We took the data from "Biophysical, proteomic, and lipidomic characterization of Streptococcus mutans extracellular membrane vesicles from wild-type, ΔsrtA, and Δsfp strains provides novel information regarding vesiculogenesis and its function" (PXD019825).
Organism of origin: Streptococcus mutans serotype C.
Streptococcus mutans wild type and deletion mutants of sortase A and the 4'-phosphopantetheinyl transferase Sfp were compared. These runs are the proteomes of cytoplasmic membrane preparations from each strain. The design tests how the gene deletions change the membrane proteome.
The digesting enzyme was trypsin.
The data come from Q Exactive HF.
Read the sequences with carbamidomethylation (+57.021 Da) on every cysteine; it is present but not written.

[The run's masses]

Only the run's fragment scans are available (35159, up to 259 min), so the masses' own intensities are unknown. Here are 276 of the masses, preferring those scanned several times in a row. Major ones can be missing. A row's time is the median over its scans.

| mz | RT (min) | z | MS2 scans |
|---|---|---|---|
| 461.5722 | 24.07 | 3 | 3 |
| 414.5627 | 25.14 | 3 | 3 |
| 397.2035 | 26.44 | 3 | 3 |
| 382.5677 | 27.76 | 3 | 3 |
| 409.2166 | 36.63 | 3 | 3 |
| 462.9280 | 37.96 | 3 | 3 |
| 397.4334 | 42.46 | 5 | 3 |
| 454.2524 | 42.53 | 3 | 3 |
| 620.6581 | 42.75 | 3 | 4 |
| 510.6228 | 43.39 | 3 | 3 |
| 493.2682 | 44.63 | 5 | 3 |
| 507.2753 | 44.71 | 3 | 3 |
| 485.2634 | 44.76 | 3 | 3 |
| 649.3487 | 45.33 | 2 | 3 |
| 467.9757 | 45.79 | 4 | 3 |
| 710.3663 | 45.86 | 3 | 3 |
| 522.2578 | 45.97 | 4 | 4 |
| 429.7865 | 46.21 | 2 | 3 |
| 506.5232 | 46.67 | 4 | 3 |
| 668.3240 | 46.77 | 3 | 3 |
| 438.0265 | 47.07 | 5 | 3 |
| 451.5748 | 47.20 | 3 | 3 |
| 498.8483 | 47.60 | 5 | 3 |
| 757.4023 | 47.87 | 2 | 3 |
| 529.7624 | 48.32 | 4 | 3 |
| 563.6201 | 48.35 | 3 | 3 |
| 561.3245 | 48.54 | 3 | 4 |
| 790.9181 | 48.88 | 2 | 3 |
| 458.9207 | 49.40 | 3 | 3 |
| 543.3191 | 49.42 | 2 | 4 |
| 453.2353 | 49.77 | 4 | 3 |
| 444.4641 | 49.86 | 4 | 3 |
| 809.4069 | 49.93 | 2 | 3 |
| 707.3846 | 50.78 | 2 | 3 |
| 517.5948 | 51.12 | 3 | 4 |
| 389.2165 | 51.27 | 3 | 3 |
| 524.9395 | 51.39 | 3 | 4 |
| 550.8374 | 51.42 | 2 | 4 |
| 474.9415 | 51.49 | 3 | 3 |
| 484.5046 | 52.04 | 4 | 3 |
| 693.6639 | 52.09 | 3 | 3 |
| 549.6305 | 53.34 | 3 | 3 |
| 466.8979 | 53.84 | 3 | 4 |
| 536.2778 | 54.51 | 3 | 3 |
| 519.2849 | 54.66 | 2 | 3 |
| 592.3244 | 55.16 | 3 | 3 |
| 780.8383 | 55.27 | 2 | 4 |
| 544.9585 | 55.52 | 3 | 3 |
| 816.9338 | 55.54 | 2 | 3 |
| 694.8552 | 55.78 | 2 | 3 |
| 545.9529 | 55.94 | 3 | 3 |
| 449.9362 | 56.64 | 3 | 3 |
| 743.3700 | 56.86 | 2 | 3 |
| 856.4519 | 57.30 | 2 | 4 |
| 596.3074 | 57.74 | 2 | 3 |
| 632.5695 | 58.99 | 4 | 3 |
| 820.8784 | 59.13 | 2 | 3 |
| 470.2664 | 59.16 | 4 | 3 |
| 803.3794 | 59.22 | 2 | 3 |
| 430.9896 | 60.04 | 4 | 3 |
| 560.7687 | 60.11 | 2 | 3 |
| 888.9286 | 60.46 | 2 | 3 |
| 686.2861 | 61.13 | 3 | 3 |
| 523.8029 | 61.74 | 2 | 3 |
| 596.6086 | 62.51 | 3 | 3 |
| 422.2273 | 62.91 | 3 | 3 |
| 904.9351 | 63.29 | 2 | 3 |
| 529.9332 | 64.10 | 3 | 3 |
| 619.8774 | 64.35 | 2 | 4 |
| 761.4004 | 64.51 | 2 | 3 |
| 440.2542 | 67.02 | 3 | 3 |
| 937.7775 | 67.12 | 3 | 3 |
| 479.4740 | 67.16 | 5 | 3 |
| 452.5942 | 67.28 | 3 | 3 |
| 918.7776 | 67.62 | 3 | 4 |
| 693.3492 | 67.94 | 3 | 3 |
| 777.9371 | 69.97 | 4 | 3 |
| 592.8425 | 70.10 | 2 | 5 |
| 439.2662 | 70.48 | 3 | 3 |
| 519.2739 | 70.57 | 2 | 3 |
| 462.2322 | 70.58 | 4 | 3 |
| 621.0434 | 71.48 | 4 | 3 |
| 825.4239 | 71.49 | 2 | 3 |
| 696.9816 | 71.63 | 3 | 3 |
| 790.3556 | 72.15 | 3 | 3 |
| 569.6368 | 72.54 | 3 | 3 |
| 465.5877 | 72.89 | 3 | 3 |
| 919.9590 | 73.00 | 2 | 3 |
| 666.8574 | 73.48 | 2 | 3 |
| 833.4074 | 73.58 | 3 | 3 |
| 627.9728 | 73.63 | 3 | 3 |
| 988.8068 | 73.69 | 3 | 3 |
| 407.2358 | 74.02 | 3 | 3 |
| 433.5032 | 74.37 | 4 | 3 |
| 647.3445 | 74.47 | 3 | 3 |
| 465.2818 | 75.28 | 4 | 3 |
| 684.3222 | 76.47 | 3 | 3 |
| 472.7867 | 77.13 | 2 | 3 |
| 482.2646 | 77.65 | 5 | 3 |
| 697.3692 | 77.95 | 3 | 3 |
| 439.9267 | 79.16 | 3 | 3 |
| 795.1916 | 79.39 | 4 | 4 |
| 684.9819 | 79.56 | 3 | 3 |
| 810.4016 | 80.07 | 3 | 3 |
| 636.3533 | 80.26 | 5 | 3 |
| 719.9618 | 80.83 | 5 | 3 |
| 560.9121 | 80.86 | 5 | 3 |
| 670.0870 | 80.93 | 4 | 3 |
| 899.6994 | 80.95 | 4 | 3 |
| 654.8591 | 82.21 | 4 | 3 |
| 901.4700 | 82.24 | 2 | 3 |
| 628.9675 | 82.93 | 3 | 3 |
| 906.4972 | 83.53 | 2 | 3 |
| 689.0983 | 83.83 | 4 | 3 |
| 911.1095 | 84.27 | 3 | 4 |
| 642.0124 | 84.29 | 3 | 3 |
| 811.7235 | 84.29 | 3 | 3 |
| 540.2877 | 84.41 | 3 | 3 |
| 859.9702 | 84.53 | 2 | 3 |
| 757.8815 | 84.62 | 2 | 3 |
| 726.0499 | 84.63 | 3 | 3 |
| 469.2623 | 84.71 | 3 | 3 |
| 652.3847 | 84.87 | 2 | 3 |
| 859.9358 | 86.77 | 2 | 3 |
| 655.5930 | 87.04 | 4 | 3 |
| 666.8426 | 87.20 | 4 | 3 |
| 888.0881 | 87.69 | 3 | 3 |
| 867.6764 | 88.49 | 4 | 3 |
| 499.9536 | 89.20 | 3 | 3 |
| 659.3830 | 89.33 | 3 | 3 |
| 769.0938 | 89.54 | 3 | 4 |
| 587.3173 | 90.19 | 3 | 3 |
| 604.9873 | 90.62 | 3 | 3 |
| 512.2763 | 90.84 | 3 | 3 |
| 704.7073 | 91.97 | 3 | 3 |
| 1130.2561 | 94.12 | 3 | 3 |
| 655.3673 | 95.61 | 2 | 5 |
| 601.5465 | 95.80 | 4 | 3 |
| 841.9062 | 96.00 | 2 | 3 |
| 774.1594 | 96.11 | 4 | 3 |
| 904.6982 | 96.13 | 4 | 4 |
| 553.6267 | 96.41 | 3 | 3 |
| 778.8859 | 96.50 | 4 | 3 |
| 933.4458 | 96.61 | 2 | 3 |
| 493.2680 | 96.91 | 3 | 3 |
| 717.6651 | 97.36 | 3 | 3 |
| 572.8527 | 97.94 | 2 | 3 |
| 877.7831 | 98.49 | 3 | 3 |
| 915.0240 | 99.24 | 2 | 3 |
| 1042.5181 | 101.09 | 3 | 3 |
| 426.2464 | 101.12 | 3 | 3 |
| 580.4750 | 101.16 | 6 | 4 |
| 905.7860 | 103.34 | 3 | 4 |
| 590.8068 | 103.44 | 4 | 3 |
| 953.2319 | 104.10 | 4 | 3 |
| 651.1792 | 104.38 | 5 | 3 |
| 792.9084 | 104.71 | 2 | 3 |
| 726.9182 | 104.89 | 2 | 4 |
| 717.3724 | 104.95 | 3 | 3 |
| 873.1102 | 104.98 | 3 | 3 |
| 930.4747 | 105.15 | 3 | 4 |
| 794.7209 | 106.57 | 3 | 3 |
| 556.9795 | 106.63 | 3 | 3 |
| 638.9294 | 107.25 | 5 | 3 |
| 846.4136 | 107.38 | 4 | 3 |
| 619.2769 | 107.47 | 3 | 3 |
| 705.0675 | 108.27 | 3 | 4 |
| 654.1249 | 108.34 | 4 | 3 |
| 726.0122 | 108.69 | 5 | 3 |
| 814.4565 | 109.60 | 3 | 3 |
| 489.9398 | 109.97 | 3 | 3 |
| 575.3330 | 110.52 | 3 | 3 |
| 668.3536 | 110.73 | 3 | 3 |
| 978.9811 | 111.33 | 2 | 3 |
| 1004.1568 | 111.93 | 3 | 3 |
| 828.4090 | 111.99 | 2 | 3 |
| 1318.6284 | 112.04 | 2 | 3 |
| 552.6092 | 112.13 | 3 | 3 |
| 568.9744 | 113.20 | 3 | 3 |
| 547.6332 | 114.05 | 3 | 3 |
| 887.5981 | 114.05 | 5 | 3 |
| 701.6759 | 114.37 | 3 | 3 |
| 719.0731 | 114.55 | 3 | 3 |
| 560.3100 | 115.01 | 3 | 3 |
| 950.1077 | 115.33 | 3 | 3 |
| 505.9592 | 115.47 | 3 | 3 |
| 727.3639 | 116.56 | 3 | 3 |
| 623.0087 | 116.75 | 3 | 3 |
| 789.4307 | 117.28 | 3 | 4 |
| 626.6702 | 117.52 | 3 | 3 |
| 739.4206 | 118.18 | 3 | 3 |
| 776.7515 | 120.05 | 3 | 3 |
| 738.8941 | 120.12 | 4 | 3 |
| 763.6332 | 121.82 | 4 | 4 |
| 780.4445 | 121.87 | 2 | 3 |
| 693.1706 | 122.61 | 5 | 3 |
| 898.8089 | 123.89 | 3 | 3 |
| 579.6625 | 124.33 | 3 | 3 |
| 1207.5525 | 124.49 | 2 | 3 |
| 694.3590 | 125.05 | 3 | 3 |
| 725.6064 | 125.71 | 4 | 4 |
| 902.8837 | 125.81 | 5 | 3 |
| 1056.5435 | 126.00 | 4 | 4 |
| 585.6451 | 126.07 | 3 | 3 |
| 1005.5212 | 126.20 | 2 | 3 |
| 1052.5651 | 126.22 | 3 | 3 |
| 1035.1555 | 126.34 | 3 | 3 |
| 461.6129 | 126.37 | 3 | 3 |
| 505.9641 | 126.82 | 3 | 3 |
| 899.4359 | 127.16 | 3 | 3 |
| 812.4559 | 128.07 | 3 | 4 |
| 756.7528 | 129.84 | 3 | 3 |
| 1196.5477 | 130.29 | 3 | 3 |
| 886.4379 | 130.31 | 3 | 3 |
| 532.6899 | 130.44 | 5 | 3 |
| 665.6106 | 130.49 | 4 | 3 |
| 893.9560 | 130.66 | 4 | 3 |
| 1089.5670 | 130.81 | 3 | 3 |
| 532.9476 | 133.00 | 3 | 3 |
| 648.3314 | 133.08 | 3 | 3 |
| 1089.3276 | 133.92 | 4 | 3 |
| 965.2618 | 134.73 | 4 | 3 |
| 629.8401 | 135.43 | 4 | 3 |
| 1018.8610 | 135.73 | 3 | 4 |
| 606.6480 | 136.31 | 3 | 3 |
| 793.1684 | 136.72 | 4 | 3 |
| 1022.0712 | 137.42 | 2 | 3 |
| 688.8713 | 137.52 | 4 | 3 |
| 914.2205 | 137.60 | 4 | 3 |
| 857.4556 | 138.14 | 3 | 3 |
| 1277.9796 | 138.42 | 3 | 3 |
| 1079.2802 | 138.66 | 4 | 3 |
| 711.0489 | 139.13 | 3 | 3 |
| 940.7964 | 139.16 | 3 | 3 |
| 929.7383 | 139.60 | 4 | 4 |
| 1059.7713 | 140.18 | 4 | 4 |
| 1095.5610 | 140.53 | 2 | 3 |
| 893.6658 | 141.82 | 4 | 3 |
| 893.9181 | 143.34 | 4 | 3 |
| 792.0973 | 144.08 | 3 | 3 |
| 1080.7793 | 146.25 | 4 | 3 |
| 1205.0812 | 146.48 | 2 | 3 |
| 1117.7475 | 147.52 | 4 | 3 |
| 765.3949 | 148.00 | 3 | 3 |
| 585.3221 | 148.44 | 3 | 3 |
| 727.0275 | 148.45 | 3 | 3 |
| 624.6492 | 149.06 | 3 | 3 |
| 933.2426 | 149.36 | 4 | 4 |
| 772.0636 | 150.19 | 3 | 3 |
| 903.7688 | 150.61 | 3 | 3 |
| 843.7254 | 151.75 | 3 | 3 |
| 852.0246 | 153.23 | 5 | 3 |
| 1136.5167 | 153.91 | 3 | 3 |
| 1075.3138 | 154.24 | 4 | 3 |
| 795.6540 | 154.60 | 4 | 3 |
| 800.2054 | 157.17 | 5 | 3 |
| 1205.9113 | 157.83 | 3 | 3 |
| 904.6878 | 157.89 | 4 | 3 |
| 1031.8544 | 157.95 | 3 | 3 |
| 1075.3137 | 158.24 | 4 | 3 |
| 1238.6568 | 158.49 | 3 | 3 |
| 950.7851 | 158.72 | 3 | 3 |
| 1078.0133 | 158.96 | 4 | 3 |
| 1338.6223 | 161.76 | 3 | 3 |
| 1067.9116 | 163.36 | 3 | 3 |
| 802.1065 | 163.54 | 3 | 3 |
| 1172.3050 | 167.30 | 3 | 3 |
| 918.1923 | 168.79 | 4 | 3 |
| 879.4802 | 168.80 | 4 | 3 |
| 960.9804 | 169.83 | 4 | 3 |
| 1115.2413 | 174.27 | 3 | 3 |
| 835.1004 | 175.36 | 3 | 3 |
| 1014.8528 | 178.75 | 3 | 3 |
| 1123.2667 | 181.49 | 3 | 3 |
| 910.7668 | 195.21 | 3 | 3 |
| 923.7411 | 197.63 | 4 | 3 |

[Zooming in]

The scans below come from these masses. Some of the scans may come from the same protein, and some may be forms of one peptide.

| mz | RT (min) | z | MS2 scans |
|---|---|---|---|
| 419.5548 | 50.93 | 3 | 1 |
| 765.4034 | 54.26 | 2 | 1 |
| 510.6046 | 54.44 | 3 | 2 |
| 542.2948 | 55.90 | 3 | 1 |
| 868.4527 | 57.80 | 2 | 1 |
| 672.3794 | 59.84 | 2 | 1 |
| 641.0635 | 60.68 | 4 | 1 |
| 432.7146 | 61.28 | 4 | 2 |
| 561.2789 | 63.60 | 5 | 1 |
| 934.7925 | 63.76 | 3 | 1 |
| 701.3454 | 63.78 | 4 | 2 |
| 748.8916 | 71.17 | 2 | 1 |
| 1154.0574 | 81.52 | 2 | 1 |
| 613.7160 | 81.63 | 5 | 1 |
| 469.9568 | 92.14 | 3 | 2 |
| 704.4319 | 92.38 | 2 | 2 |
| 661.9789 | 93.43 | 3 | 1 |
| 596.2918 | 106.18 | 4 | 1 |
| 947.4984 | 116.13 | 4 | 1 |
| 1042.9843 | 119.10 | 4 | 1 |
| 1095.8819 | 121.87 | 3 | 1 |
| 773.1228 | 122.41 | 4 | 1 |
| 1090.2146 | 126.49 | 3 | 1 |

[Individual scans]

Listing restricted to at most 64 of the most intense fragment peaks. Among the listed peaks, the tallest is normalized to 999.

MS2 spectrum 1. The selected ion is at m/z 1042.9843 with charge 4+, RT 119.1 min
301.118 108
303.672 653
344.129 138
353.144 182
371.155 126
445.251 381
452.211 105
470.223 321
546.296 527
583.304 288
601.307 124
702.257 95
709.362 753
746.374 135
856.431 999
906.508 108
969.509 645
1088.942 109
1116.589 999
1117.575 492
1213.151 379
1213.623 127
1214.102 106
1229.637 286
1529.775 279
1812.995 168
Top hit: ETGTVLYPDTSHDSHGAYSGSAYEIGDQLFLFYTGNVR via the M+1 peak - 60%
Source protein: Sucrose-6-phosphate hydrolase (scrB, P13522), if the peptide is right
Peak identities: {"b4-H2O": 371.155, "y4": 445.251, "b5-H2O": 470.223, "y5": 546.296, "b6-H2O": 583.304, "b6": 601.307, "y6": 709.362, "b7-H2O": 746.374, "y7": 856.431, "y8": 969.509, "y9": 1116.589, "y13": 1529.775}

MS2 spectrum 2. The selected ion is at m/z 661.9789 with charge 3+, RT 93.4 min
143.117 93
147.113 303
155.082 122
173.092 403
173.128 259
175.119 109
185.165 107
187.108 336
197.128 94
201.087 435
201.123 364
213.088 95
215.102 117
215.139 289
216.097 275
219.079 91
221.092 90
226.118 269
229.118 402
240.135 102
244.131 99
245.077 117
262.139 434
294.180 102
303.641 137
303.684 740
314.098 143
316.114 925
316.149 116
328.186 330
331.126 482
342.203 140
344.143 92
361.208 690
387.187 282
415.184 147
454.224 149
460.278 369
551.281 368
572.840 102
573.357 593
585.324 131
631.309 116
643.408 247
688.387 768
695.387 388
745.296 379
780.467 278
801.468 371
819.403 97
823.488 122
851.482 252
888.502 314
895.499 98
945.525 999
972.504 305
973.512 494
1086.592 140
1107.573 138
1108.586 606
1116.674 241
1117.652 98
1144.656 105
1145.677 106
Top hit: AEDVSQDMYGSIDLVVDK - 99%
Source protein: Ribosome hibernation promoting factor (raiA, A0AAX1K1E3)
Peak identities: {"y1": 147.113, "a2": 173.092, "SI-CO internal": 173.128, "VS internal": 187.108, "b2": 201.087, "SI internal": 201.123, "DV internal": 215.102, "SQ internal": 216.097, "YG internal": 221.092, "ID internal": 229.118, "y2-H2O": 244.131, "ED internal": 245.077, "y2": 262.139, "b3": 316.114, "SID internal": 316.149, "DLV internal": 328.186, "SQD internal": 331.126, "IDL internal": 342.203, "EDV internal": 344.143, "y3": 361.208, "a4": 387.187, "b4": 415.184, "y4": 460.278, "y5": 573.357, "y6": 688.387, "b7": 745.296, "y7": 801.468, "y8": 888.502, "y9": 945.525, "y10": 1108.586}

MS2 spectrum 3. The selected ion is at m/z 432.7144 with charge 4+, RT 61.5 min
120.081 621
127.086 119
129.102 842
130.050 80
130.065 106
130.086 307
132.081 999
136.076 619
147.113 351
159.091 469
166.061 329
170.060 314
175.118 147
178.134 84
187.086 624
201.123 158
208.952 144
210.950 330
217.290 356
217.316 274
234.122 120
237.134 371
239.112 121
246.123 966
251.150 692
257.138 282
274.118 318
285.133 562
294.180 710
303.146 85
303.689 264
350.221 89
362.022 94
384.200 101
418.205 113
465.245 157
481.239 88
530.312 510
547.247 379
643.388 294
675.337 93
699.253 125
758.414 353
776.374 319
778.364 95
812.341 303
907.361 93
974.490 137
Top hit: SWIHTESEDLVHFK - 99%
Source protein: Sucrose-6-phosphate hydrolase (scrB, P13522)
Peak identities: {"immonium F": 120.081, "y1-H2O": 129.102, "y1-NH3": 130.086, "y1": 147.113, "immonium W": 159.091, "a2": 246.123, "b2": 274.118, "y2": 294.180, "VHF internal": 384.200, "DLVH internal": 465.245, "IHTE internal": 481.239, "y4": 530.312, "y5": 643.388, "y6": 758.414, "y8": 974.490}

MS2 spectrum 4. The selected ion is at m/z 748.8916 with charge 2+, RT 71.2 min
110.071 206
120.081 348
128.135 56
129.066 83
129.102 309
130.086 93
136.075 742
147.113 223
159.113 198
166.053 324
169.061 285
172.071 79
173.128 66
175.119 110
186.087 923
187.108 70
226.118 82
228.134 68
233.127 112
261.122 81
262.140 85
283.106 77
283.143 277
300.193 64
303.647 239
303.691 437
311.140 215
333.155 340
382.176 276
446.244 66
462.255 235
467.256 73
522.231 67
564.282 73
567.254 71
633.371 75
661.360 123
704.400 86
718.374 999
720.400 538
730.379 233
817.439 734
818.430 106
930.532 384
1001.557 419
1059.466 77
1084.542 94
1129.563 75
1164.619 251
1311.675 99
Top hit: GQFYAIVGAQSLDK - 99%
Source protein: Sucrose-6-phosphate hydrolase (scrB, P13522)
Peak identities: {"immonium F": 120.081, "GA internal": 129.066, "y1-H2O": 129.102, "y1-NH3": 130.086, "immonium Y": 136.075, "y1": 147.113, "b2-NH3": 169.061, "b2": 186.087, "VGA internal": 228.134, "y2": 262.140, "FY-CO internal": 283.143, "FY internal": 311.140, "b3": 333.155, "FYA internal": 382.176, "y4": 462.255, "b5": 567.254, "y6": 661.360, "y7": 718.374, "y8": 817.439, "b8-H2O": 818.430, "y9": 930.532, "y10": 1001.557, "y11": 1164.619, "y12": 1311.675}

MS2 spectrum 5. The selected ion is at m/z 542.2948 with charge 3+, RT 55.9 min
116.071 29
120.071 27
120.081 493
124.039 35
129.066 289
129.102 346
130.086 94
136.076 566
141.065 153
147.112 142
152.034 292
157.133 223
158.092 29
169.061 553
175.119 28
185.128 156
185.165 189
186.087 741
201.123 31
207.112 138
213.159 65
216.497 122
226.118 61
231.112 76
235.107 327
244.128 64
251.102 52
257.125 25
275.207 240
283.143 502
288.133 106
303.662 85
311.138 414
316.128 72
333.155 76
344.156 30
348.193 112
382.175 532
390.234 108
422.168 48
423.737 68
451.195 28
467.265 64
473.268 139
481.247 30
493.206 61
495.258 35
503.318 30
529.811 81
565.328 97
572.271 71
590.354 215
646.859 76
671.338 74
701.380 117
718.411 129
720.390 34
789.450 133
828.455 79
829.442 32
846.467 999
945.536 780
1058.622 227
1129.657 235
Against scan 4, this peptide measures about 128.09 Da heavier. Recurring here: scan 4's b2, b3 and y1. Moved by the same mass: scan 4's y2 to 390.234 (y3 here), y4 to 590.354 (y5 here), y6 to 789.450 (y7 here), y7 to 846.467 (y8 here), y8 to 945.536 (y9 here).
Top hit: GQFYAIVGAQSLDKK - 99%
Source protein: Sucrose-6-phosphate hydrolase (scrB, P13522)
Peak identities: {"immonium F": 120.081, "GA internal": 129.066, "y1-H2O": 129.102, "y1-NH3": 130.086, "immonium Y": 136.076, "y1": 147.112, "AI-CO internal": 157.133, "a2": 158.092, "b2-NH3": 169.061, "AI internal": 185.128, "IV-CO internal": 185.165, "b2": 186.087, "SL internal": 201.123, "YA-CO internal": 207.112, "IV internal": 213.159, "YA internal": 235.107, "DK internal": 244.128, "GAQ internal": 257.125, "y2": 275.207, "FY-CO internal": 283.143, "FY internal": 311.138, "b3-NH3": 316.128, "b3": 333.155, "GAQS internal": 344.156, "YAI internal": 348.193, "FYA internal": 382.175, "y3": 390.234, "y8++": 423.737, "y9++": 473.268, "FYAI internal": 495.258, "y4": 503.318, "y10++": 529.811, "y11++": 565.328, "y5": 590.354, "y12++": 646.859, "y6-NH3": 701.380, "y6": 718.411, "y13++": 720.390, "y7": 789.450, "y8-H2O": 828.455, "y8-NH3": 829.442, "y8": 846.467, "y9": 945.536, "y10": 1058.622, "y11": 1129.657}

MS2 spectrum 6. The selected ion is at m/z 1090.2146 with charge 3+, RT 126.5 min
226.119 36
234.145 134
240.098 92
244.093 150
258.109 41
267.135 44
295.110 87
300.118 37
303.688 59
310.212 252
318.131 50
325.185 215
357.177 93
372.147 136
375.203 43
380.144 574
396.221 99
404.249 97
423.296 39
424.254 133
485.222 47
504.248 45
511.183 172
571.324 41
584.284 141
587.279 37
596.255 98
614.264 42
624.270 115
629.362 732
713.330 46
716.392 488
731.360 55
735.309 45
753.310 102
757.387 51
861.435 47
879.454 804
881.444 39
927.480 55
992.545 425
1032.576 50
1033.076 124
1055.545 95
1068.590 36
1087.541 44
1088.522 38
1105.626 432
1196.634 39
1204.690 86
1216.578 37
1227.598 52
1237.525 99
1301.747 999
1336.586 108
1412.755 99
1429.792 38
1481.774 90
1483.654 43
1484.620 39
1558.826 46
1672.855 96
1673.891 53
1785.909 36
Top hit: SEYMIECPNLVFINEQPVLIYSPQGLSK - 99%
Source protein: Sucrose-6-phosphate hydrolase (scrB, P13522)
Peak identities: {"QP internal": 226.119, "y2": 234.145, "EQ-H2O internal": 240.098, "NE internal": 244.093, "EQ internal": 258.109, "YM internal": 295.110, "PVL internal": 310.212, "PNL internal": 325.185, "INE internal": 357.177, "NEQ internal": 372.147, "FIN internal": 375.203, "b3": 380.144, "PQGL internal": 396.221, "y4": 404.249, "PVLI internal": 423.296, "PNLV internal": 424.254, "b4": 511.183, "PNLVF internal": 571.324, "b5": 624.270, "y6": 629.362, "y7": 716.392, "b6-H2O": 735.309, "b6": 753.310, "y8-H2O": 861.435, "y8": 879.454, "y9": 992.545, "y10": 1105.626, "y11": 1204.690, "b10": 1237.525, "y12": 1301.747, "b11": 1336.586, "y13-NH3": 1412.755, "y13": 1429.792, "b12": 1483.654, "y14": 1558.826}

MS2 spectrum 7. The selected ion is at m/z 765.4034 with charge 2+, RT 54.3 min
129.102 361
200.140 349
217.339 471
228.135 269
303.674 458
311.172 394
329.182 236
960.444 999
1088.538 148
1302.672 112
Top hit: NITLKPMDIEEAR - 90%
Source protein: Ribosome hibernation promoting factor (raiA, A0AAX1K1E3)
Peak identities: {"a2": 200.140, "b2": 228.135, "b3-H2O": 311.172, "b3": 329.182, "y8": 960.444, "y9": 1088.538, "y11": 1302.672}

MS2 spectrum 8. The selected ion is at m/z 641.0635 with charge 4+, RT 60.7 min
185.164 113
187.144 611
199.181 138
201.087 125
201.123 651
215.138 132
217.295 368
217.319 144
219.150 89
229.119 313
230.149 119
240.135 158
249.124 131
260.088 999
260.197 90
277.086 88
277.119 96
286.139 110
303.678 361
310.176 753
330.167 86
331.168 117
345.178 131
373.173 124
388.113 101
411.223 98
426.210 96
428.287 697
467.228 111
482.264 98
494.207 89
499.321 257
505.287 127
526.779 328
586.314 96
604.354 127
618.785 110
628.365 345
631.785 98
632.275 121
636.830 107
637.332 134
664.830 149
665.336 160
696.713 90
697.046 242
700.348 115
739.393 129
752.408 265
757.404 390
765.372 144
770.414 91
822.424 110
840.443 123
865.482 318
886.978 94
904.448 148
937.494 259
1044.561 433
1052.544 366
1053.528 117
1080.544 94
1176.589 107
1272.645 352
Top hit: KPAAHVFTAEFEAEEM(+15.99)EEAPAIK - 99%
Source protein: Ribosome hibernation promoting factor (raiA, A0AAX1K1E3)
Peak identities: {"PAA internal": 240.135, "y2": 260.197, "y4": 428.287, "y5": 499.321, "b5": 505.287, "b10++": 526.779, "b6": 604.354, "y6": 628.365, "b12++": 664.830, "b12++ M+1": 665.336, "b13++": 700.348, "y7-H2O": 739.393, "y7": 757.404, "y8-CH4SO": 840.443, "y8": 904.448, "b10": 1052.544}

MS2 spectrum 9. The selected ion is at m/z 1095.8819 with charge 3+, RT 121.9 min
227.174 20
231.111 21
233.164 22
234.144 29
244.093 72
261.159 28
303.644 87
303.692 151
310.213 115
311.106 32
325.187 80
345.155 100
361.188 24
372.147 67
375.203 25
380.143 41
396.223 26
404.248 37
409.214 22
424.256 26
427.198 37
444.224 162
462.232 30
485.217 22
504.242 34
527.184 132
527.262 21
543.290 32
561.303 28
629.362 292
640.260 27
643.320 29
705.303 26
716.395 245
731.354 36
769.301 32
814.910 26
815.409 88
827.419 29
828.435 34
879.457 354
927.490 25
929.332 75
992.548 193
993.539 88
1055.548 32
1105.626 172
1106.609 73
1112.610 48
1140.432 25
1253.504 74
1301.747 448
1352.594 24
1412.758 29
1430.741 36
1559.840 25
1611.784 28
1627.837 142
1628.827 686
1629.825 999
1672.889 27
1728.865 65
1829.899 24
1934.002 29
Top hit: SEYM(+15.99)IECPNLVFINEQPVLIYSPQGLSK via the M+1 peak - 98%
Source protein: Sucrose-6-phosphate hydrolase (scrB, P13522)
Peak identities: {"y2": 234.144, "PVL internal": 310.213, "PNL internal": 325.187, "FIN internal": 375.203, "b3": 380.143, "PQGL internal": 396.223, "y4": 404.248, "PNLV internal": 424.256, "CPNL internal": 485.217, "FINE internal": 504.242, "b4": 527.184, "y6": 629.362, "b5": 640.260, "y7": 716.395, "b6": 769.301, "y15-NH3++": 828.435, "y8": 879.457, "b7": 929.332, "y9": 992.548, "y10": 1105.626, "b9": 1140.432, "b10": 1253.504, "y12": 1301.747, "b11": 1352.594, "y13-NH3": 1412.758, "y15": 1672.889}

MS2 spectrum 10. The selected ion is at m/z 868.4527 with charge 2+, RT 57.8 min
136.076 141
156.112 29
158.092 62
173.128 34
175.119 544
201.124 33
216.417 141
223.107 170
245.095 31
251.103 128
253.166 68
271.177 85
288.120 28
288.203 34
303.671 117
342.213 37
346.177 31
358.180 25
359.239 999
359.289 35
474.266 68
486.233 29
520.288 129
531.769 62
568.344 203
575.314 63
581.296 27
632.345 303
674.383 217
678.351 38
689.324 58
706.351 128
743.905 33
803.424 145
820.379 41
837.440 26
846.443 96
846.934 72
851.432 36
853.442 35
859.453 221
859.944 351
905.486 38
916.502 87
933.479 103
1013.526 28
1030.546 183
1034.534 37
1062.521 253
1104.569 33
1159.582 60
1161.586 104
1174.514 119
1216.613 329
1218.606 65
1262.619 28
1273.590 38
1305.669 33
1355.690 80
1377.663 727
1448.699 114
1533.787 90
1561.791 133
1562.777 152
Top hit: YSIRGENIEVTDAIR - 99%
Source protein: Ribosome hibernation promoting factor (raiA, A0AAX1K1E3)
Peak identities: {"immonium Y": 136.076, "y1-NH3": 158.092, "SI-CO internal": 173.128, "y1": 175.119, "SI internal": 201.124, "a2": 223.107, "b2": 251.103, "y2-NH3": 271.177, "TDA internal": 288.120, "y2": 288.203, "y3-NH3": 342.213, "b3-H2O": 346.177, "y3": 359.239, "y4": 474.266, "b4": 520.288, "b9++": 531.769, "y5": 575.314, "b10++": 581.296, "y6": 674.383, "y12-NH3++": 678.351, "b6": 706.351, "y7": 803.424, "precursor-H2O++": 859.453, "precursor-NH3++": 859.944, "a8": 905.486, "y8": 916.502, "b8": 933.479, "y9-NH3": 1013.526, "y9": 1030.546, "b9": 1062.521, "y10": 1159.582, "b10": 1161.586, "y11": 1216.613, "y12-NH3": 1355.690, "b12": 1377.663, "b13": 1448.699, "a14": 1533.787, "b14": 1561.791}

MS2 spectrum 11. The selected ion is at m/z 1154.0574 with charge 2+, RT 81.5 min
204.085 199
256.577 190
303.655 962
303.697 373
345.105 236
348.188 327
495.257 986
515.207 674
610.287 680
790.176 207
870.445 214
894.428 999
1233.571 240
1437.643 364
Top hit: AVDNDIKNWQEVGNLDFGGSK via the M+1 peak - 90%
Source protein: Sucrose-6-phosphate hydrolase (scrB, P13522)
Peak identities: {"DND internal": 345.105, "y4": 348.188, "y5": 495.257, "b5": 515.207, "y6": 610.287, "b8": 870.445, "y9": 894.428, "y12-NH3": 1233.571}

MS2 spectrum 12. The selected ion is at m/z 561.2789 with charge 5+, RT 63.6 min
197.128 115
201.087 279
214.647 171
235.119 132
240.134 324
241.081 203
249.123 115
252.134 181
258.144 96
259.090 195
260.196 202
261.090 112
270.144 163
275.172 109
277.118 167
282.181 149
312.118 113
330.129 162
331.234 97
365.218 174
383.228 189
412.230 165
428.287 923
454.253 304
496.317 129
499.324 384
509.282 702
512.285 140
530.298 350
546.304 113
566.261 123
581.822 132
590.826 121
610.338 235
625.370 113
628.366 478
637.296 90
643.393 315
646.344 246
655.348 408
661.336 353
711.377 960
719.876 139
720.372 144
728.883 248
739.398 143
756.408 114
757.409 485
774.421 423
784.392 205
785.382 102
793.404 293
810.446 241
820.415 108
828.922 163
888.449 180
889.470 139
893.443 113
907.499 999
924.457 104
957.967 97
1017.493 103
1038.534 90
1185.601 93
Compared with scan 8, this peptide measures about 241.13 Da heavier. Recurring here: scan 8's y2, y4, y5, y6 and y7.
Top hit: EKKPAAHVFTAEFEAEEMEEAPAIK - 99%
Source protein: Ribosome hibernation promoting factor (raiA, A0AAX1K1E3)
Peak identities: {"AE internal": 201.087, "y4++": 214.647, "b2-H2O": 240.134, "EE-H2O internal": 241.081, "FT internal": 249.123, "b2": 258.144, "EE internal": 259.090, "y2": 260.196, "EM internal": 261.090, "EF internal": 277.118, "EAE-H2O internal": 312.118, "EAE internal": 330.129, "y3": 331.234, "y4": 428.287, "y5": 499.324, "b10-H2O++": 546.304, "b11-H2O++": 581.822, "b11++": 590.826, "b6": 625.370, "y6": 628.366, "b12-H2O++": 646.344, "b12++": 655.348, "b13-H2O++": 719.876, "b13-NH3++": 720.372, "b13++": 728.883, "y7-H2O": 739.398, "y7": 757.409, "b14-H2O++": 784.392, "b14++": 793.404, "b15-NH3++": 820.415, "b15++": 828.922, "y8": 888.449, "b16++": 893.443, "b17++": 957.967, "y9": 1017.493}
Likely also present: IPATIFMPVTTPHQK/3 at m/z 560.98, with y2 275.172, b3 282.181, b4 383.228, y3 412.230, y4 509.282, y6 711.377, b7 774.421, y7 810.446, y8 907.499, y9 1038.534, y10 1185.601

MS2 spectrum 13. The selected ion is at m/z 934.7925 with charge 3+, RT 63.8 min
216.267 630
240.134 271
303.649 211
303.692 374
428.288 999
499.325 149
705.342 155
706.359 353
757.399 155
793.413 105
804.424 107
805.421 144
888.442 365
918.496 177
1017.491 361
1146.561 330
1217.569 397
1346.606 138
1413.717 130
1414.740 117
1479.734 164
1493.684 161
Same neutral mass as scan 12, in a different charge state and at about the same time. Shared peaks include that scan's b14++, y4, y5, y7, y8 and y9.
Top hit: EKKPAAHVFTAEFEAEEMEEAPAIK - 90%
Source protein: Ribosome hibernation promoting factor (raiA, A0AAX1K1E3)
Peak identities: {"b2-H2O": 240.134, "y4": 428.288, "y5": 499.325, "y7": 757.399, "b14++": 793.413, "y8": 888.442, "y9": 1017.491, "y11": 1217.569, "y12": 1346.606, "y13": 1493.684}

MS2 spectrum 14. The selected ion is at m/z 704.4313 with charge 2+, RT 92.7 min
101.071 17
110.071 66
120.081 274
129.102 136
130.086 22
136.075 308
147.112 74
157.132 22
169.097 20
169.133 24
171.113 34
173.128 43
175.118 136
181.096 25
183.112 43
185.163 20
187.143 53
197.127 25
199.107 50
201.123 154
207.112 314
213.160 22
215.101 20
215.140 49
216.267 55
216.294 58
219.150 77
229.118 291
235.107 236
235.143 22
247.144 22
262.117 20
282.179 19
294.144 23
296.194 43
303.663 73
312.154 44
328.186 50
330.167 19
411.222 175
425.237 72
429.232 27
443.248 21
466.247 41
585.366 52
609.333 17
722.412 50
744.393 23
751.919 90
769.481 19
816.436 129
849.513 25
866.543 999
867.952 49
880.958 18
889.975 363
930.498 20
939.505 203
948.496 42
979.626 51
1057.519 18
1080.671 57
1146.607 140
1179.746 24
Top hit: VEVTIPLAPVTLR - 99%
Source protein: Ribosome hibernation promoting factor (raiA, A0AAX1K1E3)
Peak identities: {"y1": 175.118, "a2": 201.123, "b2": 229.118, "PLA internal": 282.179, "EVT-H2O internal": 312.154, "b3": 328.186, "EVT internal": 330.167, "b4-H2O": 411.222, "b4": 429.232, "EVTI internal": 443.248, "y5": 585.366, "y8-NH3": 849.513, "y8": 866.543, "y9": 979.626, "y10": 1080.671, "y11": 1179.746}

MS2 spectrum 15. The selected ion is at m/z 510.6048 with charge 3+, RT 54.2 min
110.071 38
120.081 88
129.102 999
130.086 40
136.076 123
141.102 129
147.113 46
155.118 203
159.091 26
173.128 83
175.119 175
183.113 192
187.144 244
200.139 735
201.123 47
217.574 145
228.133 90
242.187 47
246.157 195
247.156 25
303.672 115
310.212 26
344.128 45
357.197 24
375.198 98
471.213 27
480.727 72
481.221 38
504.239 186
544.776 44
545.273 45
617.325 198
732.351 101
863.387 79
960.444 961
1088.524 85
Same neutral mass as scan 7, at another charge and at about the same time. The peaks in common include that scan's b2, y8 and y9.
Top hit: NITLKPMDIEEAR - 99%
Source protein: Ribosome hibernation promoting factor (raiA, A0AAX1K1E3)
Peak identities: {"y1": 175.119, "a2": 200.139, "b2": 228.133, "LK internal": 242.187, "y2": 246.157, "PMD internal": 344.128, "KPM internal": 357.197, "y3": 375.198, "y8++": 480.727, "y4": 504.239, "y9++": 544.776, "y9++ M+1": 545.273, "y5": 617.325, "y6": 732.351, "y7": 863.387, "y8": 960.444, "y9": 1088.524}

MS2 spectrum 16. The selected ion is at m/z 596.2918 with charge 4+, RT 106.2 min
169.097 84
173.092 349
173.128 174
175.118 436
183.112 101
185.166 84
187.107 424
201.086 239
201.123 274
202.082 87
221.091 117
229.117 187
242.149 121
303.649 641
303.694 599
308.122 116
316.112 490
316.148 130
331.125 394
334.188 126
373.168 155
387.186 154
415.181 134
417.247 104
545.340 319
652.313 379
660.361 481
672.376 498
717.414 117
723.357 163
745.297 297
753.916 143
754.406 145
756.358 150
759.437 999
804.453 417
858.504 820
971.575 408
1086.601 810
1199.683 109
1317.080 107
Compared with scan 2, this peptide measures about 398.22 Da heavier. Shared peaks include scan 2's b2, b3, b4 and b7. Moved by the same mass: scan 2's y1 to 545.340 (y4 here), y2 to 660.361 (y5 here), y3 to 759.437 (y6 here), y4 to 858.504 (y7 here), y5 to 971.575 (y8 here).
Top hit: AEDVSQDMYGSIDLVVDKIER - 99%
Source protein: Ribosome hibernation promoting factor (raiA, A0AAX1K1E3)
Peak identities: {"VS-H2O internal": 169.097, "a2": 173.092, "SI-CO internal": 173.128, "y1": 175.118, "SI-H2O internal": 183.112, "VS internal": 187.107, "b2": 201.086, "SI internal": 201.123, "YG internal": 221.091, "ID internal": 229.117, "YGS internal": 308.122, "b3": 316.112, "SID internal": 316.148, "SQD internal": 331.125, "GSID internal": 373.168, "a4": 387.186, "b4": 415.181, "y3": 417.247, "y4": 545.340, "y5": 660.361, "y12++": 672.376, "b7": 745.297, "y13++": 753.916, "y6": 759.437, "y7": 858.504, "y8": 971.575, "y9": 1086.601, "y10": 1199.683}

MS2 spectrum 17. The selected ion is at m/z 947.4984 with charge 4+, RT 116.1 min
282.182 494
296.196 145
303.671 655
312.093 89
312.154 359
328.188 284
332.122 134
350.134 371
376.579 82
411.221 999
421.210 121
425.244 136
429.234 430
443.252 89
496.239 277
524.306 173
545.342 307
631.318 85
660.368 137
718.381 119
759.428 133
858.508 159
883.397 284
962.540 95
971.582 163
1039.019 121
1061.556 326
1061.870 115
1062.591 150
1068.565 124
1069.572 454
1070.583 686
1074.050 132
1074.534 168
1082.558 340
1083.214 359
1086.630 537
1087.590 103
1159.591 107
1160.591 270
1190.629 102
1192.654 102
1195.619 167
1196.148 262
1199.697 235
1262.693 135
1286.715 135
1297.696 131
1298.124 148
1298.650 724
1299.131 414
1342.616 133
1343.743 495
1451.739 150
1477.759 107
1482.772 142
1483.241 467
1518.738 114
Relative to scan 16, this peptide measures about 1404.83 Da heavier. Recurring here: scan 16's y4, y5, y6, y7, y8 and y10.
Top hit: VEVTIPLAPVTLRAEDVSQDM(+15.99)YGSIDLVVDKIER - 90%
Source protein: Ribosome hibernation promoting factor (raiA, A0AAX1K1E3)
Peak identities: {"PLA internal": 282.182, "b3": 328.188, "b4-H2O": 411.221, "YGSI internal": 421.210, "b4": 429.234, "EVTI internal": 443.252, "b5-H2O": 524.306, "y4": 545.342, "y5": 660.368, "y6": 759.428, "y7": 858.508, "y8": 971.582, "y9-NH3": 1069.572, "y29+++": 1082.558, "y9": 1086.630, "y10": 1199.697, "y11": 1286.715, "y12": 1343.743, "y26++": 1482.772}

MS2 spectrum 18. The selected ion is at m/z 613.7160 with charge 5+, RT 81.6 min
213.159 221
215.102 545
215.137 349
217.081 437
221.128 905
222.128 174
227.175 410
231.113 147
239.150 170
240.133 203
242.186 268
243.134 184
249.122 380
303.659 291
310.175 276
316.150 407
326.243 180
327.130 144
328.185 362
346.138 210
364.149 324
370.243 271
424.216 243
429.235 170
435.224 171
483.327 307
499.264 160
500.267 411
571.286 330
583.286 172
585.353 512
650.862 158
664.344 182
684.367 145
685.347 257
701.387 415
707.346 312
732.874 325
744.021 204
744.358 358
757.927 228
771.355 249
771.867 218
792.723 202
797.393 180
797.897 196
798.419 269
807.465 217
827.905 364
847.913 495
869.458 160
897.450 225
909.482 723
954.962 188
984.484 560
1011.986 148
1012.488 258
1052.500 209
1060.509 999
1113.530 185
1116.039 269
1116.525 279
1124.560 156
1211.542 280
Top hit: FTDVLIKQPNDVTEHFRDPQIFNYK - 99%
Source protein: Sucrose-6-phosphate hydrolase (scrB, P13522)
Peak identities: {"a2": 221.128, "b2-H2O": 231.113, "b2": 249.122, "y2": 310.175, "TDV internal": 316.150, "VLI internal": 326.243, "PND internal": 327.130, "DVL internal": 328.185, "b3-H2O": 346.138, "b3": 364.149, "IKQ internal": 370.243, "y3": 424.216, "TDVL internal": 429.235, "LIKQ internal": 483.327, "y4": 571.286, "y10++": 664.344, "y5": 684.367, "y17+++": 707.346, "y11++": 732.874, "y19+++": 792.723, "y12++": 797.393, "y12++ M+1": 797.897, "y13++": 847.913, "y14++": 897.450, "y7": 909.482, "y15++": 954.962, "y16++": 1011.986, "y16++ M+1": 1012.488, "y17++": 1060.509, "y18-NH3++": 1116.039}
Likely also present: LEDAIYIMMK/2 at m/z 613.81, with b2 243.134, y6 798.419, y7 869.458, y8 984.484, y9 1113.530

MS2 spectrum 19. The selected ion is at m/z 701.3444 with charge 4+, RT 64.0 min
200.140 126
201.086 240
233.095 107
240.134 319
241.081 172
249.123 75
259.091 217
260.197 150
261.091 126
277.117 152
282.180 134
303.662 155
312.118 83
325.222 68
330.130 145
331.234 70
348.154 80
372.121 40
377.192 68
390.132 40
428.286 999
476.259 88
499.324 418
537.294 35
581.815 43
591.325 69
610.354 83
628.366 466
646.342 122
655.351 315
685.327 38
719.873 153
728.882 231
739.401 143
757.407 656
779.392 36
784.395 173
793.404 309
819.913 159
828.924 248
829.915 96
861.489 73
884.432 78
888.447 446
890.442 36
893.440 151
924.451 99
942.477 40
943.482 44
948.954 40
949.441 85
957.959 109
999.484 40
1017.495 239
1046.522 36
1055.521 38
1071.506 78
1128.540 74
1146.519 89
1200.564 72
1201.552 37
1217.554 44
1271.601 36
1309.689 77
Same neutral mass as scan 13, at another charge and at about the same time. Shared peaks include that scan's b14++, y4, y5, y7, y8, y9 and y11.
Top hit: EKKPAAHVFTAEFEAEEMEEAPAIK - 99%
Source protein: Ribosome hibernation promoting factor (raiA, A0AAX1K1E3)
Peak identities: {"AE internal": 201.086, "EM-CO internal": 233.095, "b2-H2O": 240.134, "EE-H2O internal": 241.081, "FT internal": 249.123, "EE internal": 259.091, "y2": 260.197, "EM internal": 261.091, "EF internal": 277.117, "PAI internal": 282.180, "EAE-H2O internal": 312.118, "EAE internal": 330.130, "y3": 331.234, "AEF internal": 348.154, "EEM-H2O internal": 372.121, "PAAH internal": 377.192, "EEM internal": 390.132, "y4": 428.286, "PAAHV internal": 476.259, "y5": 499.324, "b5-NH3": 537.294, "b11-H2O++": 581.815, "y6-H2O": 610.354, "y6": 628.366, "b12-H2O++": 646.342, "b12++": 655.351, "b13-H2O++": 719.873, "b13++": 728.882, "y7-H2O": 739.401, "y7": 757.407, "b14-H2O++": 784.395, "b14++": 793.404, "b15-H2O++": 819.913, "b15++": 828.924, "b8": 861.489, "b16-H2O++": 884.432, "y8": 888.447, "b16++": 893.440, "b17-H2O++": 948.954, "b17-NH3++": 949.441, "b17++": 957.959, "y9-H2O": 999.484, "y9": 1017.495, "y10": 1146.519, "y11": 1217.554, "b12": 1309.689}

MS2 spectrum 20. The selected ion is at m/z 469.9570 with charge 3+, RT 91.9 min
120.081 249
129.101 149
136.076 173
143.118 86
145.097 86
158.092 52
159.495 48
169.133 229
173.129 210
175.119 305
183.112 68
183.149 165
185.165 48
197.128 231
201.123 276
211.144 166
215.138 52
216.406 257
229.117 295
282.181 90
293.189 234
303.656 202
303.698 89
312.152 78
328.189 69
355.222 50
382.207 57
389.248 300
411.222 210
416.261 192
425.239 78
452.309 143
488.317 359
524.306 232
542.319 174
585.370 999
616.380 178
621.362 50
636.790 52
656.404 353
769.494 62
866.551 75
Same neutral mass as scan 14, at another charge. Recurring here: that scan's b2, b3, y1, y5 and y8.
Top hit: VEVTIPLAPVTLR - 99%
Source protein: Ribosome hibernation promoting factor (raiA, A0AAX1K1E3)
Peak identities: {"y1-NH3": 158.092, "PV-CO internal": 169.133, "y1": 175.119, "IP-CO internal": 183.149, "PV internal": 197.128, "a2": 201.123, "IP internal": 211.144, "TI internal": 215.138, "b2": 229.117, "PLA internal": 282.181, "y5++": 293.189, "b3": 328.189, "y3": 389.248, "b4-H2O": 411.222, "y4": 488.317, "b5-H2O": 524.306, "b5": 542.319, "y5": 585.370, "b6-H2O": 621.362, "y6": 656.404, "y7": 769.494, "y8": 866.551}

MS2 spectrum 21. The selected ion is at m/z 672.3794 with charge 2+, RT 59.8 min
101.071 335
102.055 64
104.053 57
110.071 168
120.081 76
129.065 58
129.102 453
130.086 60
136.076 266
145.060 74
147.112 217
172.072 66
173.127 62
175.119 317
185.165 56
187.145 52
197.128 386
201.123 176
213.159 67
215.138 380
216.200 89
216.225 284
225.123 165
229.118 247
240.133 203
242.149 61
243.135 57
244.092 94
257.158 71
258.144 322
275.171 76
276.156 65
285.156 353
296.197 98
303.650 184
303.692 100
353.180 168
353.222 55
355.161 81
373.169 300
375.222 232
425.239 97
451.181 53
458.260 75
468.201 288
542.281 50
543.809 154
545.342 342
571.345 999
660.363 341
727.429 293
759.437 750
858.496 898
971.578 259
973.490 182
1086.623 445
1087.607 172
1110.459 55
Compared with scan 16, this peptide measures about 1038.39 Da lighter. The peaks in common include scan 16's y1, y4, y5, y6, y7, y8 and y9.
Top hit: GSIDLVVDKIER - 99%
Source protein: Ribosome hibernation promoting factor (raiA, A0AAX1K1E3)
Peak identities: {"immonium E": 102.055, "b2": 145.060, "y1": 175.119, "b3-H2O": 240.133, "b3": 258.144, "b4-H2O": 355.161, "b4": 373.169, "y9++": 543.809, "y4": 545.342, "y5": 660.363, "y6": 759.437, "y7": 858.496, "y8": 971.578, "y9": 1086.623}

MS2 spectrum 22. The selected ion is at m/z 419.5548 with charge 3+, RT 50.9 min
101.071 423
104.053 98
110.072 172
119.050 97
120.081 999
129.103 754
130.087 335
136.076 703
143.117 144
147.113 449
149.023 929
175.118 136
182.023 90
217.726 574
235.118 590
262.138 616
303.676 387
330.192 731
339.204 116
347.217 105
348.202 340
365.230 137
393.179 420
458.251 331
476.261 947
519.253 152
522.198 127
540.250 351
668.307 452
Top hit: HPLQIGAFMDK - 99%
Source protein: Sucrose-6-phosphate hydrolase (scrB, P13522)
Peak identities: {"immonium Q": 101.071, "immonium M": 104.053, "immonium H": 110.072, "immonium F": 120.081, "y1-H2O": 129.103, "y1-NH3": 130.087, "y1": 147.113, "b2": 235.118, "y2": 262.138, "b3-H2O": 330.192, "PLQ internal": 339.204, "b3": 348.202, "y3": 393.179, "b4-H2O": 458.251, "b4": 476.261, "y4": 540.250, "y6": 668.307}

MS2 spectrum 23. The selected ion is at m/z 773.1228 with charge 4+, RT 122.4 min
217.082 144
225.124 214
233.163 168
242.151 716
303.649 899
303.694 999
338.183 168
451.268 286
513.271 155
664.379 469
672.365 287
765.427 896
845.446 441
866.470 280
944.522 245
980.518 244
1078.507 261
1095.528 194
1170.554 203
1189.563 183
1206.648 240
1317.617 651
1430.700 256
Top hit: LQMDLLGHDFFIYTDANDNTTNVLYR - 90%
Source protein: Ribosome hibernation promoting factor (raiA, A0AAX1K1E3)
Peak identities: {"TD internal": 217.082, "b2-NH3": 225.124, "b2": 242.151, "y2": 338.183, "y3": 451.268, "y5": 664.379, "y6": 765.427, "y7": 866.470, "y8": 980.518, "y9-NH3": 1078.507, "b10": 1170.554, "b11": 1317.617, "b12": 1430.700}

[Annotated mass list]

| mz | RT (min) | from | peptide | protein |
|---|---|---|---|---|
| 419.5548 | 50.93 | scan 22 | HPLQIGAFMDK | scrB |
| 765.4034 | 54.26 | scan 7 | NITLKPMDIEEAR | raiA |
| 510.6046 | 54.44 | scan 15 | NITLKPMDIEEAR | raiA |
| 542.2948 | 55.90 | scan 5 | GQFYAIVGAQSLDKK | scrB |
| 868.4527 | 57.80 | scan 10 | YSIRGENIEVTDAIR | raiA |
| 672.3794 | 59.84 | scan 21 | GSIDLVVDKIER | raiA |
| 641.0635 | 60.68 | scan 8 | KPAAHVFTAEFEAEEM(+15.99)EEAPAIK | raiA |
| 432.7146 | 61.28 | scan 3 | SWIHTESEDLVHFK | scrB |
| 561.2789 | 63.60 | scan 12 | EKKPAAHVFTAEFEAEEMEEAPAIK | raiA |
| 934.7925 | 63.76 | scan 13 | EKKPAAHVFTAEFEAEEMEEAPAIK | raiA |
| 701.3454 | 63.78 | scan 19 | EKKPAAHVFTAEFEAEEMEEAPAIK | raiA |
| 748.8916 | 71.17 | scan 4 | GQFYAIVGAQSLDK | scrB |
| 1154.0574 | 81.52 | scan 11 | AVDNDIKNWQEVGNLDFGGSK via the M+1 peak | scrB |
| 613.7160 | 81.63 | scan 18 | FTDVLIKQPNDVTEHFRDPQIFNYK | scrB |
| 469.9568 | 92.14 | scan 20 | VEVTIPLAPVTLR | raiA |
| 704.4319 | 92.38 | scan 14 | VEVTIPLAPVTLR | raiA |
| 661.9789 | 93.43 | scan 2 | AEDVSQDMYGSIDLVVDK | raiA |
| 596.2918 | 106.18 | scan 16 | AEDVSQDMYGSIDLVVDKIER | raiA |
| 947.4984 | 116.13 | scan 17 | VEVTIPLAPVTLRAEDVSQDM(+15.99)YGSIDLVVDKIER | raiA |
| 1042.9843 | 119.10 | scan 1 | ETGTVLYPDTSHDSHGAYSGSAYEIGDQLFLFYTGNVR via the M+1 peak (uncertain) | scrB, if the peptide is right |
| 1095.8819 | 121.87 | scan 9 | SEYM(+15.99)IECPNLVFINEQPVLIYSPQGLSK via the M+1 peak | scrB |
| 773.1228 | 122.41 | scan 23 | LQMDLLGHDFFIYTDANDNTTNVLYR | raiA |
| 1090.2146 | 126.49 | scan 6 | SEYMIECPNLVFINEQPVLIYSPQGLSK | scrB |

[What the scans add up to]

- Scans 2, 7, 8, 10, 12, 13, 14, 15, 16, 17, 19, 20, 21 and 23: 10 peptides of Ribosome hibernation promoting factor (raiA, A0AAX1K1E3). These scans cover residues 4-18, 54-87, 102-126 and 132-170 of its 182 residues.
- Scans 3, 4, 5, 6, 9, 11, 18 and 22: 7 peptides of Sucrose-6-phosphate hydrolase (scrB, P13522). These scans cover residues 75-88, 133-143, 150-189 and 197-245 of its 479 residues. Scan 1 may belong here too.